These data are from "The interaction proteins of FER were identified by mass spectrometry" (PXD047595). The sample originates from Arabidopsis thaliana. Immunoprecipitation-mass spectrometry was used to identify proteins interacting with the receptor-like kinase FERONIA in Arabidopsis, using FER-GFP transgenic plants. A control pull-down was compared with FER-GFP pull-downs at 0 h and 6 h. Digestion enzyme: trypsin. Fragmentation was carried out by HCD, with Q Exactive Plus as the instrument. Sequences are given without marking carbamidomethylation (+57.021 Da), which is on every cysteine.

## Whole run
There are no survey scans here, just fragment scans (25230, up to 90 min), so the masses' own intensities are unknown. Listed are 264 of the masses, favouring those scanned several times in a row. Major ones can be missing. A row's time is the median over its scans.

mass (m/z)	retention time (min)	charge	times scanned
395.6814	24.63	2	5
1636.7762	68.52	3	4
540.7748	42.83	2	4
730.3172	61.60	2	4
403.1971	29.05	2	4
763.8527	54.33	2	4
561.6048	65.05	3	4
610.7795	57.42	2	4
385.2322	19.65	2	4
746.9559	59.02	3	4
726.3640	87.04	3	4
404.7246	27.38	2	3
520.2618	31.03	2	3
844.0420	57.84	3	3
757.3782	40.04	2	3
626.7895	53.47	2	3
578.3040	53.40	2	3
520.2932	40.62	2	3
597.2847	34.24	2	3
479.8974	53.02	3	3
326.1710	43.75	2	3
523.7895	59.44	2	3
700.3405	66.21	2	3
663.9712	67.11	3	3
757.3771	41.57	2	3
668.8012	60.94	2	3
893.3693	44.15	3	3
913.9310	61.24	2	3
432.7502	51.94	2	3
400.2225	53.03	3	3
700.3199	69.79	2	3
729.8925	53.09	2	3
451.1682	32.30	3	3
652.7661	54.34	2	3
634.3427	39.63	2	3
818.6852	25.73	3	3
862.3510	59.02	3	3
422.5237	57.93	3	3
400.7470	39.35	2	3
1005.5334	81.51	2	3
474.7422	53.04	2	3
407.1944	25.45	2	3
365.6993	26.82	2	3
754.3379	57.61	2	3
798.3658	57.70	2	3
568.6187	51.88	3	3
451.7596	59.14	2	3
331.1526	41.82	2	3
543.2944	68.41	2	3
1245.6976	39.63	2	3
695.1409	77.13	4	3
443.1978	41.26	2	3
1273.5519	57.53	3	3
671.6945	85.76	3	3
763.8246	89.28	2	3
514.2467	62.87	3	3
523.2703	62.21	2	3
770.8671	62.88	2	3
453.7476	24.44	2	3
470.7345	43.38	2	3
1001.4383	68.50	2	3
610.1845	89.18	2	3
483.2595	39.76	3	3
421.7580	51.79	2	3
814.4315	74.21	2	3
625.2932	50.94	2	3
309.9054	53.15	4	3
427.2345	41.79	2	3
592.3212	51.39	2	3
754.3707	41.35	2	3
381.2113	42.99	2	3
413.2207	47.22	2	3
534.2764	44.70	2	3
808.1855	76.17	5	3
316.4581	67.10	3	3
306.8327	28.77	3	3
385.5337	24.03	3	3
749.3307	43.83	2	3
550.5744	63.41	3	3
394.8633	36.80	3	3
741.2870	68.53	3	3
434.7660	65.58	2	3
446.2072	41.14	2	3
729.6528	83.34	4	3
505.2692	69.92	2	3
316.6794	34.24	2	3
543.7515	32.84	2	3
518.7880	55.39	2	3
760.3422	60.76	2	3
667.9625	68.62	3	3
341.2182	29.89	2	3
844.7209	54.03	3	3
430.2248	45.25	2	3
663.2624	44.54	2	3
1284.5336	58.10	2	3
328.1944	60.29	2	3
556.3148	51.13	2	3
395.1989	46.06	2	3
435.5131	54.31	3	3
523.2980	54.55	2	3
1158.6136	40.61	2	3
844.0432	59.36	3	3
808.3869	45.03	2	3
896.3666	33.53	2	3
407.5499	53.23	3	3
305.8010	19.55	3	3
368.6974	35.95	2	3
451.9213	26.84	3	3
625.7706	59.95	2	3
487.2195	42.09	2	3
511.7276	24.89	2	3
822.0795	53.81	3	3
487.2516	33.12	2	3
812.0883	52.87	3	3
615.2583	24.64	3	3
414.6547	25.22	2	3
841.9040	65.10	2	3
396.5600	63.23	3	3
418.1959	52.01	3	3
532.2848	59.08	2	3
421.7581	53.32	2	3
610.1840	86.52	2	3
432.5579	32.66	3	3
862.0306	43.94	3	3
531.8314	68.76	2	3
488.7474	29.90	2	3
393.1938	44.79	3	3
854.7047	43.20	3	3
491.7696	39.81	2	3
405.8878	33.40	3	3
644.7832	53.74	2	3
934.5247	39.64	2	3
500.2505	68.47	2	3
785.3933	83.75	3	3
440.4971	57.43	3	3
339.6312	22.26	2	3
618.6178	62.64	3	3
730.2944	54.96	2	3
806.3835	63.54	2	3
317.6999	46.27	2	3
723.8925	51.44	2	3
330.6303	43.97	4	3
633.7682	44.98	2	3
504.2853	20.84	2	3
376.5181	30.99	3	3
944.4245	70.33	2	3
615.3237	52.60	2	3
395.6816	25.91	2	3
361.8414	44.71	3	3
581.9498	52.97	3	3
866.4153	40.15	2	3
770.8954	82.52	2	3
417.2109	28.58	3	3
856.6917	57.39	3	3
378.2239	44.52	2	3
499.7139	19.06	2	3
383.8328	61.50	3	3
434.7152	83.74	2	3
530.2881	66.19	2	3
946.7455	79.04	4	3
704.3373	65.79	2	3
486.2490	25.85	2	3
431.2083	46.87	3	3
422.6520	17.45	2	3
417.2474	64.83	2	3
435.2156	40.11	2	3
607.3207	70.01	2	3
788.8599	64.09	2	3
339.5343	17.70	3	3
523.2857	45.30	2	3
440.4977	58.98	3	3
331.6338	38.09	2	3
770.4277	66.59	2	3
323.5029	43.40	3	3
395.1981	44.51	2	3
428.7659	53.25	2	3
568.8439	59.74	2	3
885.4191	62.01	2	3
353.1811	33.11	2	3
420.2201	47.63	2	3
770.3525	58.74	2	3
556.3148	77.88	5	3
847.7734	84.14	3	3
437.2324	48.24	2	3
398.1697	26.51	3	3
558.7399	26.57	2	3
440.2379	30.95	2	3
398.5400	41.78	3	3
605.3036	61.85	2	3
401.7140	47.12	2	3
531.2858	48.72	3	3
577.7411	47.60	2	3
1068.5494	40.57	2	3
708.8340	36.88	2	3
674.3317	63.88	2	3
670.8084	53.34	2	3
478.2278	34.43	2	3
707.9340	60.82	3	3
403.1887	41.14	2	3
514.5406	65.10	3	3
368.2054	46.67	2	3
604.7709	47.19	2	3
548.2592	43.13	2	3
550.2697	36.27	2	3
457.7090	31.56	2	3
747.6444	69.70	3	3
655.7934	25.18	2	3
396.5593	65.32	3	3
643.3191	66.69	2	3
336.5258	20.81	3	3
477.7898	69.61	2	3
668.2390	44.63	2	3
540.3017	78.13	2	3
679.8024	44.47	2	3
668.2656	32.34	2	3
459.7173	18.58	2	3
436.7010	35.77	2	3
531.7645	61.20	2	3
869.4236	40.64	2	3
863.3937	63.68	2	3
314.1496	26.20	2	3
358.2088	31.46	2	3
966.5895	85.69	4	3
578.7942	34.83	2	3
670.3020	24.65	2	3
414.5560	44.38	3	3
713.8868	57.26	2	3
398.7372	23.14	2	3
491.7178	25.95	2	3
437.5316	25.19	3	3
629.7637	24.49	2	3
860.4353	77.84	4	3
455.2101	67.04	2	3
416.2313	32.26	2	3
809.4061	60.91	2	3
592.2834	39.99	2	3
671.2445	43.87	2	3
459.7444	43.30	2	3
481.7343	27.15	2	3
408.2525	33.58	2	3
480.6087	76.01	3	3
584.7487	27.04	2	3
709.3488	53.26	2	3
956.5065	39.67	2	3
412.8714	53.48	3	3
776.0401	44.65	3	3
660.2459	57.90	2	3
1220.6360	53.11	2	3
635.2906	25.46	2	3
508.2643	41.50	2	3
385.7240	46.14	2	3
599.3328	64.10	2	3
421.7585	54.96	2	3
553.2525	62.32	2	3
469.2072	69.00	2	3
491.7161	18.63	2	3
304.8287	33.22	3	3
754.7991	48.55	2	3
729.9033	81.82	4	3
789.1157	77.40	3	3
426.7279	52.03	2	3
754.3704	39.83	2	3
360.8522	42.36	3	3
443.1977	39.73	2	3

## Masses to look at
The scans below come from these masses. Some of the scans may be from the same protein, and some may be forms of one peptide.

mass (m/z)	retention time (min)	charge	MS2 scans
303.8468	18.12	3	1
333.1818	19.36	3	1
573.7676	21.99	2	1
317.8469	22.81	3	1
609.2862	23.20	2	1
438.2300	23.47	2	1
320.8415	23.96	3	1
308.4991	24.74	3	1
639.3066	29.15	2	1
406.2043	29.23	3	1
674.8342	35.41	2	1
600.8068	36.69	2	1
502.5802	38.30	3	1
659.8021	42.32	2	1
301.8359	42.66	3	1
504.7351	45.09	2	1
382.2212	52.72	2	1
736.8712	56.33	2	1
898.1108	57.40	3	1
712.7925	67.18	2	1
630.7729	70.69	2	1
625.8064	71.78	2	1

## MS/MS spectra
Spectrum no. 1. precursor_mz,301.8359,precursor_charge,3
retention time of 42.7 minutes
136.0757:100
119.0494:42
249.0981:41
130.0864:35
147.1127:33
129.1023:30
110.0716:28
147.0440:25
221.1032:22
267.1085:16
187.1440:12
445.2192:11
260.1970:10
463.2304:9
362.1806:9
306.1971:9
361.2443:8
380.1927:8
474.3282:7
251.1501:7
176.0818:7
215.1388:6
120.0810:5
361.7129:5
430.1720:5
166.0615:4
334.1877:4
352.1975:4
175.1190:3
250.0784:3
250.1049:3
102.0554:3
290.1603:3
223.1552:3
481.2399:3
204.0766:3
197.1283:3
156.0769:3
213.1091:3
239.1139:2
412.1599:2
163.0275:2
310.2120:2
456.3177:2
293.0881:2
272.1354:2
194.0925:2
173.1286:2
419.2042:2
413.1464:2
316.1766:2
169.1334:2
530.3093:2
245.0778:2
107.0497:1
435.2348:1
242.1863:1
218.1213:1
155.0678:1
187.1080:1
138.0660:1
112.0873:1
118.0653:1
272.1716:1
Assigned peaks: 147.1127 is y1 +K, 260.1970 is y2 +I, 361.2443 is y3 +T, 474.3282 is y4 +L, 306.1971 is y5++ +H, 430.1720 is b3 +YEH, 129.1023 is y1-H2O, 130.0864 is y1-NH3, 242.1863 is y2-H2O, 456.3177 is y4-H2O, 361.7129 is y6-H2O++, 412.1599 is b3-H2O, 187.1440 is LT-CO internal, 197.1283 is LT-H2O internal, 215.1388 is LT internal, 223.1552 is HL-CO internal, 239.1139 is EH-CO internal, 249.0981 is EH-H2O internal, 251.1501 is HL internal, 267.1085 is EH internal, 334.1877 is HLT-H2O internal, 352.1975 is HLT internal, 362.1806 is EHL-H2O internal, 380.1927 is EHL internal, 481.2399 is EHLT internal, 102.0554 is Imm-E, 110.0716 is Imm-H, 136.0757 is Imm-Y
Proposed peptide: YEHLTIK
Probability: 0.99
Protein: ABC transporter G family member 36 (ABCG36, Q9XIE2)

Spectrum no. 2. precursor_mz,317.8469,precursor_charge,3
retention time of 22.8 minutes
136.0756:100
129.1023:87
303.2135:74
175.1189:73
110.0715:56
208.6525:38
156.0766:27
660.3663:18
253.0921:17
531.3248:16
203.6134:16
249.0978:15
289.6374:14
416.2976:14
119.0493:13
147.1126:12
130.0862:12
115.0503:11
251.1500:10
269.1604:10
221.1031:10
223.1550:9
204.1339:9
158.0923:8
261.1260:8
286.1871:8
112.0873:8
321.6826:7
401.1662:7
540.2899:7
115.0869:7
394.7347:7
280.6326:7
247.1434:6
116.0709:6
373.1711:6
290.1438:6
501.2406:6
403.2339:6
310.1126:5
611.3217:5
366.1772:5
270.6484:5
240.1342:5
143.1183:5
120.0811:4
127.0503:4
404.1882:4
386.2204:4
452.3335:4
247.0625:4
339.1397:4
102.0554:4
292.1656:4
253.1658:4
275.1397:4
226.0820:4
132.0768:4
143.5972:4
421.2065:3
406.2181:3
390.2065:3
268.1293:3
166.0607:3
Assigned peaks: 175.1189 is y1 +R, 303.2135 is y2 +K, 416.2976 is y3 +I, 208.6525 is y3++, 531.3248 is y4 +D, 660.3663 is y5 +E, 394.7347 is y6++ +K, 292.1656 is b2 +YK, 421.2065 is b3 +E, 158.0923 is y1-NH3, 286.1871 is y2-NH3, 143.5972 is y2-NH3++, 321.6826 is y5-H2O++, 386.2204 is y6-NH3++, 275.1397 is b2-NH3, 373.1711 is KED internal, 102.0554 is Imm-E, 112.0873 is Imm-R-NH3, 136.0756 is Imm-Y
Proposed peptide: YKEDIKR
Probability: 0.99
Protein: Beta-glucosidase 26, peroxisomal (BGLU26, O64883)

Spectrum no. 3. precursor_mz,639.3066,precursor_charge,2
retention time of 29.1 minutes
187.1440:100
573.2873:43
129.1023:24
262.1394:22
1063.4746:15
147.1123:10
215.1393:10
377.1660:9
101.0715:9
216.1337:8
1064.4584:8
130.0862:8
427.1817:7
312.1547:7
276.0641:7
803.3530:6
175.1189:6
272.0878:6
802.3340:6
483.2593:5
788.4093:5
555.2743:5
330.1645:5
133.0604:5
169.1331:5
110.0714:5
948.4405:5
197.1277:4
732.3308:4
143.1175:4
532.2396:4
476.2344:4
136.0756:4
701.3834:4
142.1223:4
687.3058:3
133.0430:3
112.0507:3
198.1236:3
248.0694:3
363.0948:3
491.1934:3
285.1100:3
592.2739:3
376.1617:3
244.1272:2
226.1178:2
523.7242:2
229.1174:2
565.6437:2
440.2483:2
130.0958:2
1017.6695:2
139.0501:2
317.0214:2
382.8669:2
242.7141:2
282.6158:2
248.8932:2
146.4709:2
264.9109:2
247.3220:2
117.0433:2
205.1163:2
Assigned peaks: 147.1123 is y1 +K, 262.1394 is y2 +D, 377.1660 is y3 +D, 476.2344 is y4 +V, 573.2873 is y5 +P, 701.3834 is y6 +K, 788.4093 is y7 +S, 948.4405 is y8 +C, 1063.4746 is y9 +D, 532.2396 is y9++, 215.1393 is b2 +TI, 330.1645 is b3 +D, 129.1023 is y1-H2O, 130.0862 is y1-NH3, 244.1272 is y2-H2O, 555.2743 is y5-H2O, 523.7242 is y9-NH3++, 197.1277 is b2-H2O, 312.1547 is b3-H2O, 687.3058 is b6-H2O, 187.1440 is a2, 198.1236 is SK-H2O internal, 216.1337 is SK internal, 229.1174 is ID internal, 248.0694 is CS internal, 276.0641 is DC internal, 363.0948 is DCS internal, 376.1617 is CSK internal, 427.1817 is PVDD internal, 440.2483 is KPVD internal, 491.1934 is DCSK internal, 133.0430 is Imm-C(cam)
Proposed peptide: TIDCSKPVDDK
Probability: 0.99
Protein: Large ribosomal subunit protein eL22z (RPL22B, Q9M9W1) (or a close relative)

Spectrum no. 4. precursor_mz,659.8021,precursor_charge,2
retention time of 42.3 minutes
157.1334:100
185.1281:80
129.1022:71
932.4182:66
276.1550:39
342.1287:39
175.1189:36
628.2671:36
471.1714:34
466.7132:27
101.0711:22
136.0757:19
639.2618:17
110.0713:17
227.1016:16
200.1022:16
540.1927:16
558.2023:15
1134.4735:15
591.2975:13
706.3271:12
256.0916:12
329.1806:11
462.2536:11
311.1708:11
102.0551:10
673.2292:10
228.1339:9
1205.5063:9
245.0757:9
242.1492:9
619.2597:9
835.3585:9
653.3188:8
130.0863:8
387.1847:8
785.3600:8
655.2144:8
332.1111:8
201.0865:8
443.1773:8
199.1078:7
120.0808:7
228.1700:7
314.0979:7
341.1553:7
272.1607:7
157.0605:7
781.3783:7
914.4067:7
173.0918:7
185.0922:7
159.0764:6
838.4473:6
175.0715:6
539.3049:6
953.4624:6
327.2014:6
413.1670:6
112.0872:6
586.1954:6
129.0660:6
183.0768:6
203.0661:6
Assigned peaks: 276.1550 is y2 +KE, 462.2536 is y4 +SV, 591.2975 is y5 +E, 706.3271 is y6 +D, 835.3585 is y7 +E, 932.4182 is y8 +P, 466.7132 is y8++, 1134.4735 is y10 +SD, 1205.5063 is y11 +A, 185.1281 is b2 +IA, 272.1607 is b3 +S, 387.1847 is b4 +D, 914.4067 is y8-H2O, 157.1334 is a2, 342.1287 is DPE internal, 471.1714 is PEDE internal, 558.2023 is PEDES internal, 102.0551 is Imm-E
Proposed peptide: IASDPEDESVKE
Probability: 0.99
Protein: Endoplasmin homolog (HSP90-7, Q9STX5)

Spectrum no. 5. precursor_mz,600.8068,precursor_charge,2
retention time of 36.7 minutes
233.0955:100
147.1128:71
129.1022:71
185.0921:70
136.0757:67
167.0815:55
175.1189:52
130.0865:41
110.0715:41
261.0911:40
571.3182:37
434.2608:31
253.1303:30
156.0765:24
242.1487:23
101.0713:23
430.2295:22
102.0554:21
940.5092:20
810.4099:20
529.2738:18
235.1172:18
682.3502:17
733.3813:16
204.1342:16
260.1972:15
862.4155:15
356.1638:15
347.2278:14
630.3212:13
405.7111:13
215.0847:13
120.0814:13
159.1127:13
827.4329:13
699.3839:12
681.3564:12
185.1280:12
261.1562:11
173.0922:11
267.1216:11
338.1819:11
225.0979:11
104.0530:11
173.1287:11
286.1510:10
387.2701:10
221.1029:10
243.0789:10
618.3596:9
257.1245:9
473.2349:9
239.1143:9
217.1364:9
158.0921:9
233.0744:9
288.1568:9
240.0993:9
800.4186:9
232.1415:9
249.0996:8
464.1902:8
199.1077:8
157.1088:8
Assigned peaks: 147.1128 is y1 +K, 260.1972 is y2 +L, 347.2278 is y3 +S, 434.2608 is y4 +S, 571.3182 is y5 +H, 699.3839 is y6 +Q, 827.4329 is y7 +Q, 940.5092 is y8 +L, 261.0911 is b2 +EM, 129.1022 is y1-H2O, 130.0865 is y1-NH3, 681.3564 is y6-H2O, 682.3502 is y6-NH3, 810.4099 is y7-NH3, 405.7111 is y7-NH3++, 243.0789 is b2-H2O, 356.1638 is b3-H2O, 102.0554 is a1, 233.0955 is a2, 225.0979 is HS internal, 242.1487 is LQ internal, 257.1245 is QQ internal, 288.1568 is SSL internal, 101.0713 is Imm-Q, 104.0530 is Imm-M, 110.0715 is Imm-H
Proposed peptide: EMLQQHSSLK
Probability: 0.99
Protein: Endoplasmin homolog (HSP90-7, Q9STX5)

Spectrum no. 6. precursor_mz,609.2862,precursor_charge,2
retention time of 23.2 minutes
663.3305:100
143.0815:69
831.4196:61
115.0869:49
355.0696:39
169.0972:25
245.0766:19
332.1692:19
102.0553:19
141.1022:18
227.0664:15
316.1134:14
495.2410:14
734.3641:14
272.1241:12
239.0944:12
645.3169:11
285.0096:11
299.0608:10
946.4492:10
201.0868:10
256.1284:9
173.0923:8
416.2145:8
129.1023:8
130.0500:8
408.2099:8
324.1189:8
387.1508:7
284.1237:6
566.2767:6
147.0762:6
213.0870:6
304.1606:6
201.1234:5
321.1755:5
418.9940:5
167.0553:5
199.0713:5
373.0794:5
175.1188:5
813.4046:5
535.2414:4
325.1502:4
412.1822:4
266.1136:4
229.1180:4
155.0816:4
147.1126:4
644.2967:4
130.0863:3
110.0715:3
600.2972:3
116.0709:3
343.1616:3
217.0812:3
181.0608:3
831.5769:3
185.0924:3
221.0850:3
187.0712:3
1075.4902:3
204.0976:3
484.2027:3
Assigned peaks: 147.1126 is y1 +K, 321.1755 is y3 +SS, 408.2099 is y4 +S, 495.2410 is y5 +S, 566.2767 is y6 +A, 663.3305 is y7 +P, 332.1692 is y7++, 734.3641 is y8 +A, 831.4196 is y9 +P, 416.2145 is y9++, 946.4492 is y10 +D, 1075.4902 is y11 +E, 143.0815 is b2 +AA, 272.1241 is b3 +E, 387.1508 is b4 +D, 484.2027 is b5 +P, 129.1023 is y1-H2O, 130.0863 is y1-NH3, 645.3169 is y7-H2O, 813.4046 is y9-H2O, 115.0869 is a2, 141.1022 is PA-CO internal, 169.0972 is PA internal, 173.0923 is AE-CO internal, 185.0924 is DP-CO internal, 201.0868 is AE internal, 213.0870 is DP internal, 217.0812 is ED-CO internal, 227.0664 is ED-H2O internal, 245.0766 is ED internal, 256.1284 is PAS internal, 284.1237 is DPA internal, 316.1134 is AED internal, 343.1616 is PASS internal, 102.0553 is Imm-E
Proposed peptide: AAEDPAPASSSSK
Probability: 0.99
Protein: Photosystem I reaction center subunit IV A, chloroplastic (PSAE1, Q9S831)

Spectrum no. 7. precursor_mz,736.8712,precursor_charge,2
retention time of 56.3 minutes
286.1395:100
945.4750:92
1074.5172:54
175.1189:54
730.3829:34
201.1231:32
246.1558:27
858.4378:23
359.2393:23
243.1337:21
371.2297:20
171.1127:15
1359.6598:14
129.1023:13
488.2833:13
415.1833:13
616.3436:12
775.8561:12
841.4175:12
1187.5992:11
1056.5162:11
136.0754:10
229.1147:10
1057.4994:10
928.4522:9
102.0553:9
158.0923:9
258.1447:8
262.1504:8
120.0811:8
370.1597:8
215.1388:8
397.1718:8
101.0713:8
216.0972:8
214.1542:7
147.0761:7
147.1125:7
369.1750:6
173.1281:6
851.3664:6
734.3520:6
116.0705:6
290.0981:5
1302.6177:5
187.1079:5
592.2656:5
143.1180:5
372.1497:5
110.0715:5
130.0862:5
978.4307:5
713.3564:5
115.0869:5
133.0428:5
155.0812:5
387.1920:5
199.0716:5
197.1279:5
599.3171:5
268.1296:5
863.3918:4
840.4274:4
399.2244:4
Assigned peaks: 175.1189 is y1 +R, 246.1558 is y2 +A, 359.2393 is y3 +L, 488.2833 is y4 +E, 616.3436 is y5 +Q, 730.3829 is y6 +N, 858.4378 is y7 +Q, 945.4750 is y8 +S, 1074.5172 is y9 +E, 1187.5992 is y10 +L, 1302.6177 is y11 +D, 1359.6598 is y12 +G, 171.1127 is b2 +IG, 286.1395 is b3 +D, 399.2244 is b4 +L, 158.0923 is y1-NH3, 599.3171 is y5-NH3, 713.3564 is y6-NH3, 840.4274 is y7-H2O, 841.4175 is y7-NH3, 928.4522 is y8-NH3, 1057.4994 is y9-NH3, 268.1296 is b3-H2O, 143.1180 is a2, 258.1447 is a3, 371.2297 is a4, 215.1388 is LE-CO internal, 216.0972 is SQ internal, 243.1337 is LE internal, 372.1497 is NQE internal, 415.1833 is GDLE internal, 101.0713 is Imm-Q, 102.0553 is Imm-E
Proposed peptide: IGDLESQNQELAR
Probability: 0.99
Protein: Peroxisomal and mitochondrial division factor 2 (PMD2, Q9SHJ6)

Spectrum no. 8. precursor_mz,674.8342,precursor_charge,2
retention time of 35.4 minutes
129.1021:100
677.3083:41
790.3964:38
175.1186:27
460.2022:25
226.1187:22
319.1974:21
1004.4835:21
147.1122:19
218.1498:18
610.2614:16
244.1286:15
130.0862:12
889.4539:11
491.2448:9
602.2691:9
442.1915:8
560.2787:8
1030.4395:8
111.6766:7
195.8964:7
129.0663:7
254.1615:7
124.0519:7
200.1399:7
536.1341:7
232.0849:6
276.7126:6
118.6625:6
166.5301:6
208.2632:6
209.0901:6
Assigned peaks: 147.1122 is y1 +K, 218.1498 is y2 +A, 319.1974 is y3 +T, 491.2448 is y5 +GD, 677.3083 is y7 +GE, 790.3964 is y8 +L, 889.4539 is y9 +V, 1004.4835 is y10 +D, 460.2022 is b4, 129.1021 is y1-H2O, 130.0862 is y1-NH3, 200.1399 is y2-H2O, 602.2691 is y6-H2O, 442.1915 is b4-H2O, 244.1286 is DK internal
Proposed peptide: TDKDVLGEGDTAK
Probability: 0.99
Protein: Endoplasmin homolog (HSP90-7, Q9STX5)

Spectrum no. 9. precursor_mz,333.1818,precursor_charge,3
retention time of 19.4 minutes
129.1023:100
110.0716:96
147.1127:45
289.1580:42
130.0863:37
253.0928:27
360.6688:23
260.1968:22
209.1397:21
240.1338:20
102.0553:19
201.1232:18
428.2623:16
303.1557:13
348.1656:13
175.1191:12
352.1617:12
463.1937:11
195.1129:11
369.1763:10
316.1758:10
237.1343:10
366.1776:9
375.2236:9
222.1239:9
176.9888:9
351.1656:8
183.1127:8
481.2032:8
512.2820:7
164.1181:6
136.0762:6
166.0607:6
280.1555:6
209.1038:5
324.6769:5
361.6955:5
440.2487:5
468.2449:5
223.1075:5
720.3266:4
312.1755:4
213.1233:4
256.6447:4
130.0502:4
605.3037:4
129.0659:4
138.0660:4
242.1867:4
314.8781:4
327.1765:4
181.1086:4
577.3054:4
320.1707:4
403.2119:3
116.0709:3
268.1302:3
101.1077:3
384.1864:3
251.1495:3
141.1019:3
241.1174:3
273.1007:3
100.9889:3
Assigned peaks: 147.1127 is y1 +K, 260.1968 is y2 +L, 375.2236 is y3 +D, 512.2820 is y4 +H, 256.6447 is y4++, 129.1023 is y1-H2O, 130.0863 is y1-NH3, 242.1867 is y2-H2O, 361.6955 is y6-H2O++, 240.1338 is b2-H2O, 241.1174 is b2-NH3, 369.1763 is b3-H2O, 468.2449 is b4-H2O, 605.3037 is b5-H2O, 303.1557 is b5-H2O++, 720.3266 is b6-H2O, 360.6688 is b6-H2O++, 102.0553 is a1, 327.1765 is precursor-H2O+++, 209.1397 is VH-CO internal, 237.1343 is VH internal, 253.0928 is HD internal, 348.1656 is EVH-H2O internal, 352.1617 is VHD internal, 366.1776 is EVH internal, 481.2032 is EVHD internal, 101.1077 is Imm-K, 110.0716 is Imm-H
Proposed peptide: EKEVHDLK
Probability: 0.98
Protein: Peroxisomal and mitochondrial division factor 2 (PMD2, Q9SHJ6)

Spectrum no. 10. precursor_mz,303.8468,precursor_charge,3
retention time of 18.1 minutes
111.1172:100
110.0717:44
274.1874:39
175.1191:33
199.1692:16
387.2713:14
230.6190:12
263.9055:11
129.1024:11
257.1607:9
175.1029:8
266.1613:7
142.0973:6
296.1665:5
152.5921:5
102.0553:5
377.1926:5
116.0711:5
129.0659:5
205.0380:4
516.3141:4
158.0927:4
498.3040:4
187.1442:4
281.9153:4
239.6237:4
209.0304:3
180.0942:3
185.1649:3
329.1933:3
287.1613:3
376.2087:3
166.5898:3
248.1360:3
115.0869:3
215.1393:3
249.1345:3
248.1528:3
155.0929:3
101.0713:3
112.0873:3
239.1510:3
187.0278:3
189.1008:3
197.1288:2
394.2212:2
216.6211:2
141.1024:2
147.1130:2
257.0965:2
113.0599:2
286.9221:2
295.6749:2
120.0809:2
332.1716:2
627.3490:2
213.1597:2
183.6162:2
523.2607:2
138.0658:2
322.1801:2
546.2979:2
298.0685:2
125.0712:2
Assigned peaks: 175.1191 is y1 +R, 274.1874 is y2 +V, 387.2713 is y3 +I, 516.3141 is y4 +E, 266.1613 is b2 +HK, 394.2212 is b3 +Q, 523.2607 is b4 +E, 158.0927 is y1-NH3, 257.1607 is y2-NH3, 498.3040 is y4-H2O, 627.3490 is y5-NH3, 248.1528 is b2-H2O, 249.1345 is b2-NH3, 125.0712 is b2-NH3++, 376.2087 is b3-H2O, 377.1926 is b3-NH3, 189.1008 is b3-NH3++, 101.0713 is Imm-Q, 102.0553 is Imm-E, 110.0717 is Imm-H, 112.0873 is Imm-R-NH3
Proposed peptide: HKQEIVR
Probability: 0.99
Protein: Calcium-transporting ATPase 4, endoplasmic reticulum-type (ECA4, Q9XES1) (or a close relative)

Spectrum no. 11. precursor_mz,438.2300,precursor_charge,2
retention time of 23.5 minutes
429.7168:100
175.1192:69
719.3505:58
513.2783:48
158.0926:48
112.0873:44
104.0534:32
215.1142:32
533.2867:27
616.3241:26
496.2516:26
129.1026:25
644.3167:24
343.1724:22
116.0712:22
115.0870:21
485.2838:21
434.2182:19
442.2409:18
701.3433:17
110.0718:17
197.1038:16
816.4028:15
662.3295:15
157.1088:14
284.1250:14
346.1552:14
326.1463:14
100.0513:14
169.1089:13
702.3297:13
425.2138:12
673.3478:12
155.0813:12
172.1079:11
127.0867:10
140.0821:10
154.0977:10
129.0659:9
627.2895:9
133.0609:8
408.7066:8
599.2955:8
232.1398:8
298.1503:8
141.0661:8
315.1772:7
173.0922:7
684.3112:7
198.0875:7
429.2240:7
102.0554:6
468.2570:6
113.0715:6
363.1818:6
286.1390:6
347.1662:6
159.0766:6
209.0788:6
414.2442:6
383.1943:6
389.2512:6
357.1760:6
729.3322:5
Assigned peaks: 175.1192 is y1 +R, 232.1398 is y2 +G, 363.1818 is y3 +M, 434.2182 is y4 +A, 533.2867 is y5 +V, 662.3295 is y6 +E, 719.3505 is y7 +G, 343.1724 is b3 +RGE, 442.2409 is b4 +V, 513.2783 is b5 +A, 644.3167 is b6 +M, 701.3433 is b7 +G, 157.1088 is y1-H2O, 158.0926 is y1-NH3, 215.1142 is y2-NH3, 346.1552 is y3-NH3, 702.3297 is y7-NH3, 197.1038 is b2-NH3, 326.1463 is b3-NH3, 425.2138 is b4-NH3, 496.2516 is b5-NH3, 627.2895 is b6-NH3, 684.3112 is b7-NH3, 315.1772 is a3, 414.2442 is a4, 485.2838 is a5, 616.3241 is a6, 673.3478 is a7, 429.2240 is precursor-H2O++, 429.7168 is precursor-NH3++, 286.1390 is GEV internal, 357.1760 is GEVA internal, 102.0554 is Imm-E, 104.0534 is Imm-M, 112.0873 is Imm-R-NH3
Proposed peptide: RGEVAMGR
Probability: 0.99
Protein: ABC transporter G family member 36 (ABCG36, Q9XIE2)

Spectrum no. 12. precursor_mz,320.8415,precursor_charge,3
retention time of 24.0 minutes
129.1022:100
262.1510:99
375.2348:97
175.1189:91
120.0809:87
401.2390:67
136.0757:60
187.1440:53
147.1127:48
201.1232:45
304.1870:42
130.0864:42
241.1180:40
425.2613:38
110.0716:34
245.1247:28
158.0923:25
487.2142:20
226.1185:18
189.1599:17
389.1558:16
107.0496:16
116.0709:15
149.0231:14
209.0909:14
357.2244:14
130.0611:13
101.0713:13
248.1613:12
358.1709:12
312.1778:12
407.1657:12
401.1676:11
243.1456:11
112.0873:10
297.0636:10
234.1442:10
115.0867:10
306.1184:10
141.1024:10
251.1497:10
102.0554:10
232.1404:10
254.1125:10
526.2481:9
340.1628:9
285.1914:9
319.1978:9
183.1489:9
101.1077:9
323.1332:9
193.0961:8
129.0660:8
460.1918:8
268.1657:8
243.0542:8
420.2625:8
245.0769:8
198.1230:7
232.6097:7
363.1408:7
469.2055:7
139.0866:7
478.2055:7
Assigned peaks: 175.1189 is y1 +R, 262.1510 is y2 +S, 375.2348 is y3 +I, 243.1456 is b2 +NK, 358.1709 is b3 +D, 487.2142 is b4 +E, 158.0923 is y1-NH3, 245.1247 is y2-NH3, 357.2244 is y3-H2O, 226.1185 is b2-NH3, 340.1628 is b3-H2O, 469.2055 is b4-H2O, 101.1077 is Imm-K, 102.0554 is Imm-E, 112.0873 is Imm-R-NH3
Proposed peptide: NKDEVISR
Probability: 0.99
Protein: T-complex protein 1 subunit theta (CCT8, Q94K05)

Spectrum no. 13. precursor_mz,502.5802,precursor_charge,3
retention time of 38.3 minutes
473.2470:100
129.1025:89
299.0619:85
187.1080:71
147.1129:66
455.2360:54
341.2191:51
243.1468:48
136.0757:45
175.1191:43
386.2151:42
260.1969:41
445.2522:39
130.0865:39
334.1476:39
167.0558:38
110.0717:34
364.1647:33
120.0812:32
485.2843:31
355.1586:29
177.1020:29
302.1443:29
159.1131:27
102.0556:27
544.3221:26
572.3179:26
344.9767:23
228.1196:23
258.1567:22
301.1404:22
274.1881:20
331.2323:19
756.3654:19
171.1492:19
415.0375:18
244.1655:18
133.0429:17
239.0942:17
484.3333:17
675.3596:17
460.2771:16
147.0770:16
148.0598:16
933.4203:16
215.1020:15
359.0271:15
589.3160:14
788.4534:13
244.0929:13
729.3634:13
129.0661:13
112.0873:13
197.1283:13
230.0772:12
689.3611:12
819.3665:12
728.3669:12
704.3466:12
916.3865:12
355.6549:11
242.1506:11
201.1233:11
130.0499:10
Assigned peaks: 147.1129 is y1 +K, 260.1969 is y2 +L, 331.2323 is y3 +A, 460.2771 is y4 +E, 589.3160 is y5 +E, 704.3466 is y6 +D, 819.3665 is y7 +D, 933.4203 is y8 +N, 258.1567 is b2 +RT, 386.2151 is b3 +Q, 473.2470 is b4 +S, 572.3179 is b5 +V, 129.1025 is y1-H2O, 130.0865 is y1-NH3, 916.3865 is y8-NH3, 455.2360 is b4-H2O, 228.1196 is b4-H2O++, 445.2522 is a4, 544.3221 is a5, 102.0556 is Imm-E, 112.0873 is Imm-R-NH3
Proposed peptide: RTQSVNDDEEALK via the M+1 peak
Probability: 0.99
Protein: ABC transporter G family member 36 (ABCG36, Q9XIE2)

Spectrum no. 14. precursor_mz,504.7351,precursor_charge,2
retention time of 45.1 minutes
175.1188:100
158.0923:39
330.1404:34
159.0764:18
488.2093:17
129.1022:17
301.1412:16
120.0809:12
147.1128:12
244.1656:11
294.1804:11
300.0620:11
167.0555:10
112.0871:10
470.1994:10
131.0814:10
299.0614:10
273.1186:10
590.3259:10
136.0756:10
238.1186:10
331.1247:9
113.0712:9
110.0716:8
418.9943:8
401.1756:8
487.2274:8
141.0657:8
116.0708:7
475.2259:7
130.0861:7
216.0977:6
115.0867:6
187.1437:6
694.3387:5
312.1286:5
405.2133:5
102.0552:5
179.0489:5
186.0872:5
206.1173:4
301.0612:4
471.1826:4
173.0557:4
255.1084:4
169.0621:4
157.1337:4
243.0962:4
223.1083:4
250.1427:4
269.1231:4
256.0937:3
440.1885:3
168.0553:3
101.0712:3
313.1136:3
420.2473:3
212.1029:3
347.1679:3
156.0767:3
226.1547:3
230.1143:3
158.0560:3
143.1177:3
Assigned peaks: 147.1128 is y1 +K, 294.1804 is y2 +F, 694.3387 is y6, 186.0872 is b2 +NA, 129.1022 is y1-H2O, 130.0861 is y1-NH3, 405.2133 is y3-H2O, 169.0621 is b2-NH3, 158.0923 is a2, 102.0552 is Imm-E, 120.0809 is Imm-F
Proposed peptide: NAEGDVEFK
Probability: 0.65
Protein: Endoplasmin homolog (HSP90-7, Q9STX5), if the peptide is right

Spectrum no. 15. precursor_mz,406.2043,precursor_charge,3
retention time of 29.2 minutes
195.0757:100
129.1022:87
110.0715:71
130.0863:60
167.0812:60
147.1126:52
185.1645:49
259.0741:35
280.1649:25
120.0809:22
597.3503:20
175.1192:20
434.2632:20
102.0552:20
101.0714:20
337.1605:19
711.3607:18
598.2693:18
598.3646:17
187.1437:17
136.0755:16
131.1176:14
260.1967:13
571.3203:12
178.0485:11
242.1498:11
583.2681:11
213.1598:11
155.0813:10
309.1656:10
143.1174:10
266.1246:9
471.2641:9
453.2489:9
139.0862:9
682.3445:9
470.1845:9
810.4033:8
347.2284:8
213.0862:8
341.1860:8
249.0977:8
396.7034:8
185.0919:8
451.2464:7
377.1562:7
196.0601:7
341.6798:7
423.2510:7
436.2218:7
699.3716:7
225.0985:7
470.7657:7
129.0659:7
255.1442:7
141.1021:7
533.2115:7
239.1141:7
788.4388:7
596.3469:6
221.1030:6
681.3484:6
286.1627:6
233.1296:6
Relative to scan 5, this peptide measures about 15.99 Da heavier. The peaks in common include scan 5's y1, y2, y3, y4, y5 and y6.
Assigned peaks: 147.1126 is y1 +K, 260.1967 is y2 +L, 347.2284 is y3 +S, 434.2632 is y4 +S, 571.3203 is y5 +H, 286.1627 is y5++, 699.3716 is y6 +Q, 470.7657 is y8++ +LQ, 129.1022 is y1-H2O, 130.0863 is y1-NH3, 682.3445 is y6-NH3, 341.1860 is y6-H2O++, 341.6798 is y6-NH3++, 810.4033 is y7-NH3, 213.0862 is b2-CH4SO, 259.0741 is b2-H2O, 102.0552 is a1, 101.0714 is Imm-Q, 110.0715 is Imm-H
Proposed peptide: EM(+15.99)LQQHSSLK
Probability: 0.99
Protein: Endoplasmin homolog (HSP90-7, Q9STX5)

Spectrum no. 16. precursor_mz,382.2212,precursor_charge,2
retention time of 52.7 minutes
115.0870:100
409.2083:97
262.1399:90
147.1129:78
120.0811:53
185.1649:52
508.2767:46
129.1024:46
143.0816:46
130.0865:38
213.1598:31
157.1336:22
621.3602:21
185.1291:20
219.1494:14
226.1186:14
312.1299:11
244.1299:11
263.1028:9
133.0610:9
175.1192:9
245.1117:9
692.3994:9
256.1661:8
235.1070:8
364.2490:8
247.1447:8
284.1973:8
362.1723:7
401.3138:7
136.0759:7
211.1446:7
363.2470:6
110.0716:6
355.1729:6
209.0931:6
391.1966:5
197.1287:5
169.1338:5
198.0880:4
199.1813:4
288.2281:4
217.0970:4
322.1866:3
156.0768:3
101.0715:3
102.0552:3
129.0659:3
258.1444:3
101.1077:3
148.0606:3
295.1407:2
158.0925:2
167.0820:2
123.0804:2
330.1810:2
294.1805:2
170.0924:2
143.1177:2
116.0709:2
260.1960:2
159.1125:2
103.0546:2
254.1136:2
Assigned peaks: 147.1129 is y1 +K, 262.1399 is y2 +D, 409.2083 is y3 +F, 508.2767 is y4 +V, 621.3602 is y5 +L, 692.3994 is y6 +A, 143.0816 is b2 +AA, 256.1661 is b3 +L, 129.1024 is y1-H2O, 130.0865 is y1-NH3, 244.1299 is y2-H2O, 245.1117 is y2-NH3, 391.1966 is y3-H2O, 115.0870 is a2, 157.1336 is AL-CO internal, 185.1291 is AL internal, 185.1649 is LV-CO internal, 213.1598 is LV internal, 219.1494 is VF-CO internal, 235.1070 is FD-CO internal, 247.1447 is VF internal, 263.1028 is FD internal, 284.1973 is ALV internal, 362.1723 is VFD internal, 101.1077 is Imm-K, 120.0811 is Imm-F
Proposed peptide: AALVFDK
Probability: 0.99
Protein: ABC transporter G family member 36 (ABCG36, Q9XIE2)

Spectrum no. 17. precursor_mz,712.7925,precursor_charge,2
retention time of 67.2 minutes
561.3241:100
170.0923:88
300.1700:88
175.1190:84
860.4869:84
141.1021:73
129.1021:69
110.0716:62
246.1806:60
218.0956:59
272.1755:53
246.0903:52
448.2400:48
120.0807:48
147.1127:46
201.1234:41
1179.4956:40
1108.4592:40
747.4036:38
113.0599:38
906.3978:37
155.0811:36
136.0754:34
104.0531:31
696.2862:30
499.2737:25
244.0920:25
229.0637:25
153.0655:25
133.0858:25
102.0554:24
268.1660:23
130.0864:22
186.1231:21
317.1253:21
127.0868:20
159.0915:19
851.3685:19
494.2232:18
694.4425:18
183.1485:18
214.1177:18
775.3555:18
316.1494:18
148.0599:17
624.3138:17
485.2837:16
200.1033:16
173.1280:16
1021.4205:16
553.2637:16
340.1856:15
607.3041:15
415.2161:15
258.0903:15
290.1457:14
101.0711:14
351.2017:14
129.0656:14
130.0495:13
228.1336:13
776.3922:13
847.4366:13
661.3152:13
Assigned peaks: 175.1190 is y1 +R, 290.1457 is y2 +D, 661.3152 is y5 +EEL, 775.3555 is y6 +N, 906.3978 is y7 +M, 1021.4205 is y8 +D, 1108.4592 is y9 +S, 1179.4956 is y10 +A, 246.0903 is b2 +NM, 317.1253 is b3 +A, 229.0637 is b2-NH3, 218.0956 is a2, 102.0554 is Imm-E, 104.0531 is Imm-M
Proposed peptide: NMASDMNEELDR
Probability: 0.99
Protein: Syntaxin-71 (SYP71, Q9SF29)

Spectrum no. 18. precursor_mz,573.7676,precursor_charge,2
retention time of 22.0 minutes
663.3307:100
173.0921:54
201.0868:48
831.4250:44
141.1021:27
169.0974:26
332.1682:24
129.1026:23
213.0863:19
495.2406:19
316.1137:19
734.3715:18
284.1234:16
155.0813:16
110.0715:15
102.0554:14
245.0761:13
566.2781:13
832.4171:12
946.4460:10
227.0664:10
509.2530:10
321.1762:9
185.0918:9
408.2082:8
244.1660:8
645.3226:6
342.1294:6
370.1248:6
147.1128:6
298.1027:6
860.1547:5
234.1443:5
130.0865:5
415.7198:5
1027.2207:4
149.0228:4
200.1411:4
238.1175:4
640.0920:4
Against scan 6, the neutral mass is about 71.04 Da lighter. Shared peaks include scan 6's y4, y5, y6, y7, y7++, y8, y9 and y10. Shifted by that mass: that scan's b3 to 201.0868 (b2 here), b4 to 316.1137 (b3 here).
Assigned peaks: 147.1128 is y1 +K, 234.1443 is y2 +S, 321.1762 is y3 +S, 408.2082 is y4 +S, 495.2406 is y5 +S, 566.2781 is y6 +A, 663.3307 is y7 +P, 332.1682 is y7++, 734.3715 is y8 +A, 831.4250 is y9 +P, 946.4460 is y10 +D, 201.0868 is b2 +AE, 316.1137 is b3 +D, 129.1026 is y1-H2O, 130.0865 is y1-NH3, 645.3226 is y7-H2O, 298.1027 is b3-H2O, 173.0921 is a2, 141.1021 is PA-CO internal, 169.0974 is PA internal, 185.0918 is DP-CO internal, 213.0863 is DP internal, 227.0664 is ED-H2O internal, 245.0761 is ED internal, 284.1234 is DPA internal, 342.1294 is EDP internal, 102.0554 is Imm-E
Proposed peptide: AEDPAPASSSSK
Probability: 0.99
Protein: Photosystem I reaction center subunit IV A, chloroplastic (PSAE1, Q9S831)

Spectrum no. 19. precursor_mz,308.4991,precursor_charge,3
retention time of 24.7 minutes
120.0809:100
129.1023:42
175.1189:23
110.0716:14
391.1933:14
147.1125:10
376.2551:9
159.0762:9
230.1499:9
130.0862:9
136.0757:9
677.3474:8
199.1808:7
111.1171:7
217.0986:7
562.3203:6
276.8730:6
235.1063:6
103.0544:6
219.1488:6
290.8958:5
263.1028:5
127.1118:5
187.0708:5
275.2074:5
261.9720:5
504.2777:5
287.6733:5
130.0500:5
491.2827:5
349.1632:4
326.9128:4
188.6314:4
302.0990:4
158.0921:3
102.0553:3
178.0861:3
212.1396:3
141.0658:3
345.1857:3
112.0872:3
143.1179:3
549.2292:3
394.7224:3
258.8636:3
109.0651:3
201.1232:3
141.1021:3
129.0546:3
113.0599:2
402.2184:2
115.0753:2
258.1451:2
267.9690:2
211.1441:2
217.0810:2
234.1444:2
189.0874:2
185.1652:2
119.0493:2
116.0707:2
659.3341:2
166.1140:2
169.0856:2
Assigned peaks: 147.1125 is y1 +K, 275.2074 is y2 +K, 376.2551 is y3 +T, 188.6314 is y3++, 491.2827 is y4 +D, 562.3203 is y5 +A, 677.3474 is y6 +D, 129.1023 is y1-H2O, 130.0862 is y1-NH3, 659.3341 is y6-H2O, 219.1488 is a2, 302.0990 is DAD internal, 120.0809 is Imm-F
Proposed peptide: VFDADTKK
Probability: 0.99
Protein: 26S proteasome non-ATPase regulatory subunit 12 homolog A (RPN5A, Q9FIB6)

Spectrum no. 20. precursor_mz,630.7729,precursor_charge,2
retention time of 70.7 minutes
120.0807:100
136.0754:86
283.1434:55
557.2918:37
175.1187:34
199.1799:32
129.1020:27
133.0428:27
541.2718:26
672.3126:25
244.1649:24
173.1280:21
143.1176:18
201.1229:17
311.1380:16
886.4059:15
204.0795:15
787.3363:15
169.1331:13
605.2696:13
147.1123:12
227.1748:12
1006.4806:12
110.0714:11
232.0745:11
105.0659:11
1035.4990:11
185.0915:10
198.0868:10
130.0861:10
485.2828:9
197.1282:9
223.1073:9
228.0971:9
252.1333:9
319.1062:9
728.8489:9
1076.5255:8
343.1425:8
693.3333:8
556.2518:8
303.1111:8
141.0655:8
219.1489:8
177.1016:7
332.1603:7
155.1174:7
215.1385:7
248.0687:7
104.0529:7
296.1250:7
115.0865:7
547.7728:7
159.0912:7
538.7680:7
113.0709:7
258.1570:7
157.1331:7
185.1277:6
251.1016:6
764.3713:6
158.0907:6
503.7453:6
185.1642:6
Assigned peaks: 175.1187 is y1 +R, 605.2696 is y5, 311.1380 is b2 +YF, 158.0907 is y1-NH3, 258.1570 is y2-CH4SO, 541.2718 is y5-CH4SO, 672.3126 is y6-CH4SO, 787.3363 is y7-CH4SO, 886.4059 is y8-CH4SO, 283.1434 is a2, 104.0529 is Imm-M, 120.0807 is Imm-F, 136.0754 is Imm-Y
Proposed peptide: YFVDMPGEM(+15.99)R
Probability: 0.85
Protein: ABC transporter G family member 36 (ABCG36, Q9XIE2)

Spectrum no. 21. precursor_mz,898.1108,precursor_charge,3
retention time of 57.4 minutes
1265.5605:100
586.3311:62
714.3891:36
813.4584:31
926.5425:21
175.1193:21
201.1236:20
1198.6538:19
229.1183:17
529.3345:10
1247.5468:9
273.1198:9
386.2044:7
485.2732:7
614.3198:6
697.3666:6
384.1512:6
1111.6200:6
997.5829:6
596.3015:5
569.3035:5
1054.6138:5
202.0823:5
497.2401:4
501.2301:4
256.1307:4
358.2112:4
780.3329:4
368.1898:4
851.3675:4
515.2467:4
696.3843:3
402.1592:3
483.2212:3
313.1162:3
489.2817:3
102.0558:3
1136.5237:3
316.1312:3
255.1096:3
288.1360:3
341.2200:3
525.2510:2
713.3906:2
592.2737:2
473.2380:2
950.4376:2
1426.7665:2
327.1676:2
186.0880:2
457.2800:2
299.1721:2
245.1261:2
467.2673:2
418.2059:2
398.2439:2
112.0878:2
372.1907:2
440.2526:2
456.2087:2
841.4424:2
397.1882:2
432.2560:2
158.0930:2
Assigned peaks: no assignments
Proposed peptide: no peptide assigned

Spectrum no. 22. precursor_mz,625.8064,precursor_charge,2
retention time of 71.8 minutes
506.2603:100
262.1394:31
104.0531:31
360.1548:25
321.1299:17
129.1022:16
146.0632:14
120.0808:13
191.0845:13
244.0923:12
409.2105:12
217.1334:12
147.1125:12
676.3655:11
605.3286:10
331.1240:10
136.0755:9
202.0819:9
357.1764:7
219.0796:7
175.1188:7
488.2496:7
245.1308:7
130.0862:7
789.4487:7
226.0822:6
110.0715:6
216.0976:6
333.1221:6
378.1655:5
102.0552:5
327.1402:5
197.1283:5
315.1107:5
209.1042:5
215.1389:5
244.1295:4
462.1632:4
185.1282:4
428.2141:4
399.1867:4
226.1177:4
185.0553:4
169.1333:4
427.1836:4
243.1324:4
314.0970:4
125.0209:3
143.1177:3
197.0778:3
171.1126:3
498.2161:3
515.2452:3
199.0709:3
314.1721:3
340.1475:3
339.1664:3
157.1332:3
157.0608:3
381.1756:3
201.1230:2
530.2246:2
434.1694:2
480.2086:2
Assigned peaks: 147.1125 is y1 +K, 262.1394 is y2 +D, 409.2105 is y3 +F, 506.2603 is y4 +P, 605.3286 is y5 +V, 676.3655 is y6 +A, 789.4487 is y7 +L, 219.0796 is b2 +MS, 333.1221 is b3 +N, 462.1632 is b4 +E, 129.1022 is y1-H2O, 130.0862 is y1-NH3, 244.1295 is y2-H2O, 488.2496 is y4-H2O, 315.1107 is b3-H2O, 191.0845 is a2, 434.1694 is a4, 143.1177 is AV-CO internal, 157.1332 is LA-CO internal, 169.1333 is VP-CO internal, 171.1126 is AV internal, 185.1282 is LA internal, 197.1283 is VP internal, 202.0819 is SN internal, 215.1389 is EL-CO internal, 216.0976 is NE-CO internal, 226.0822 is NE-H2O internal, 243.1324 is EL internal, 244.0923 is NE internal, 314.1721 is ELA internal, 331.1240 is SNE internal, 339.1664 is NEL-H2O internal, 357.1764 is NEL internal, 360.1548 is PFD internal, 428.2141 is NELA internal, 102.0552 is Imm-E, 104.0531 is Imm-M, 120.0808 is Imm-F
Proposed peptide: MSNELAVPFDK
Probability: 0.99
Protein: ABC transporter G family member 36 (ABCG36, Q9XIE2)

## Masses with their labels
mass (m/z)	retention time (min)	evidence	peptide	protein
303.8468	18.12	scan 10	HKQEIVR	ECA4 (or a close relative)
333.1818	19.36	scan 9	EKEVHDLK	PMD2
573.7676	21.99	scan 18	AEDPAPASSSSK	PSAE1
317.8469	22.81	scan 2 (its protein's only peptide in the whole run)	YKEDIKR	BGLU26 (rests on one peptide)
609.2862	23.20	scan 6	AAEDPAPASSSSK	PSAE1
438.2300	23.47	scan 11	RGEVAMGR	ABCG36
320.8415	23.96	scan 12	NKDEVISR	CCT8
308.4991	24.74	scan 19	VFDADTKK	RPN5A
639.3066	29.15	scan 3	TIDCSKPVDDK	RPL22B (or a close relative)
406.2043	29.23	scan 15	EM(+15.99)LQQHSSLK	HSP90-7
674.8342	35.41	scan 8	TDKDVLGEGDTAK	HSP90-7
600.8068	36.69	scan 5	EMLQQHSSLK	HSP90-7
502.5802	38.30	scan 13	RTQSVNDDEEALK via the M+1 peak	ABCG36
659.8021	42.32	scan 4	IASDPEDESVKE	HSP90-7
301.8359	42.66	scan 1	YEHLTIK	ABCG36
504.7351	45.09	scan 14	NAEGDVEFK (uncertain)	HSP90-7, if the peptide is right
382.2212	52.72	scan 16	AALVFDK	ABCG36
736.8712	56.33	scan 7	IGDLESQNQELAR	PMD2
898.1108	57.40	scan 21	unknown	-
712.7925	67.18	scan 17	NMASDMNEELDR	SYP71
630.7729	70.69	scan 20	YFVDMPGEM(+15.99)R	ABCG36
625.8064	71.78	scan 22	MSNELAVPFDK	ABCG36

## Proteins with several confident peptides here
- Scans 1, 11, 13, 16, 20 and 22: 6 peptides of ABC transporter G family member 36 (ABCG36, Q9XIE2). These scans cover residues 42-54, 140-146, 493-503, 509-515, 832-839 and 874-883 of its 1469 residues.
- Scans 4, 5, 8 and 15: 3 peptides of Endoplasmin homolog (HSP90-7, Q9STX5). These scans cover residues 124-136, 456-465 and 724-735 of its 823 residues. Scan 14 may belong here too.
- Scans 6 and 18: 2 peptides of Photosystem I reaction center subunit IV A, chloroplastic (PSAE1, Q9S831). These scans cover residues 45-57 of its 143 residues.
- Scans 7 and 9: 2 peptides of Peroxisomal and mitochondrial division factor 2 (PMD2, Q9SHJ6). These scans cover residues 38-50 and 203-210 of its 323 residues.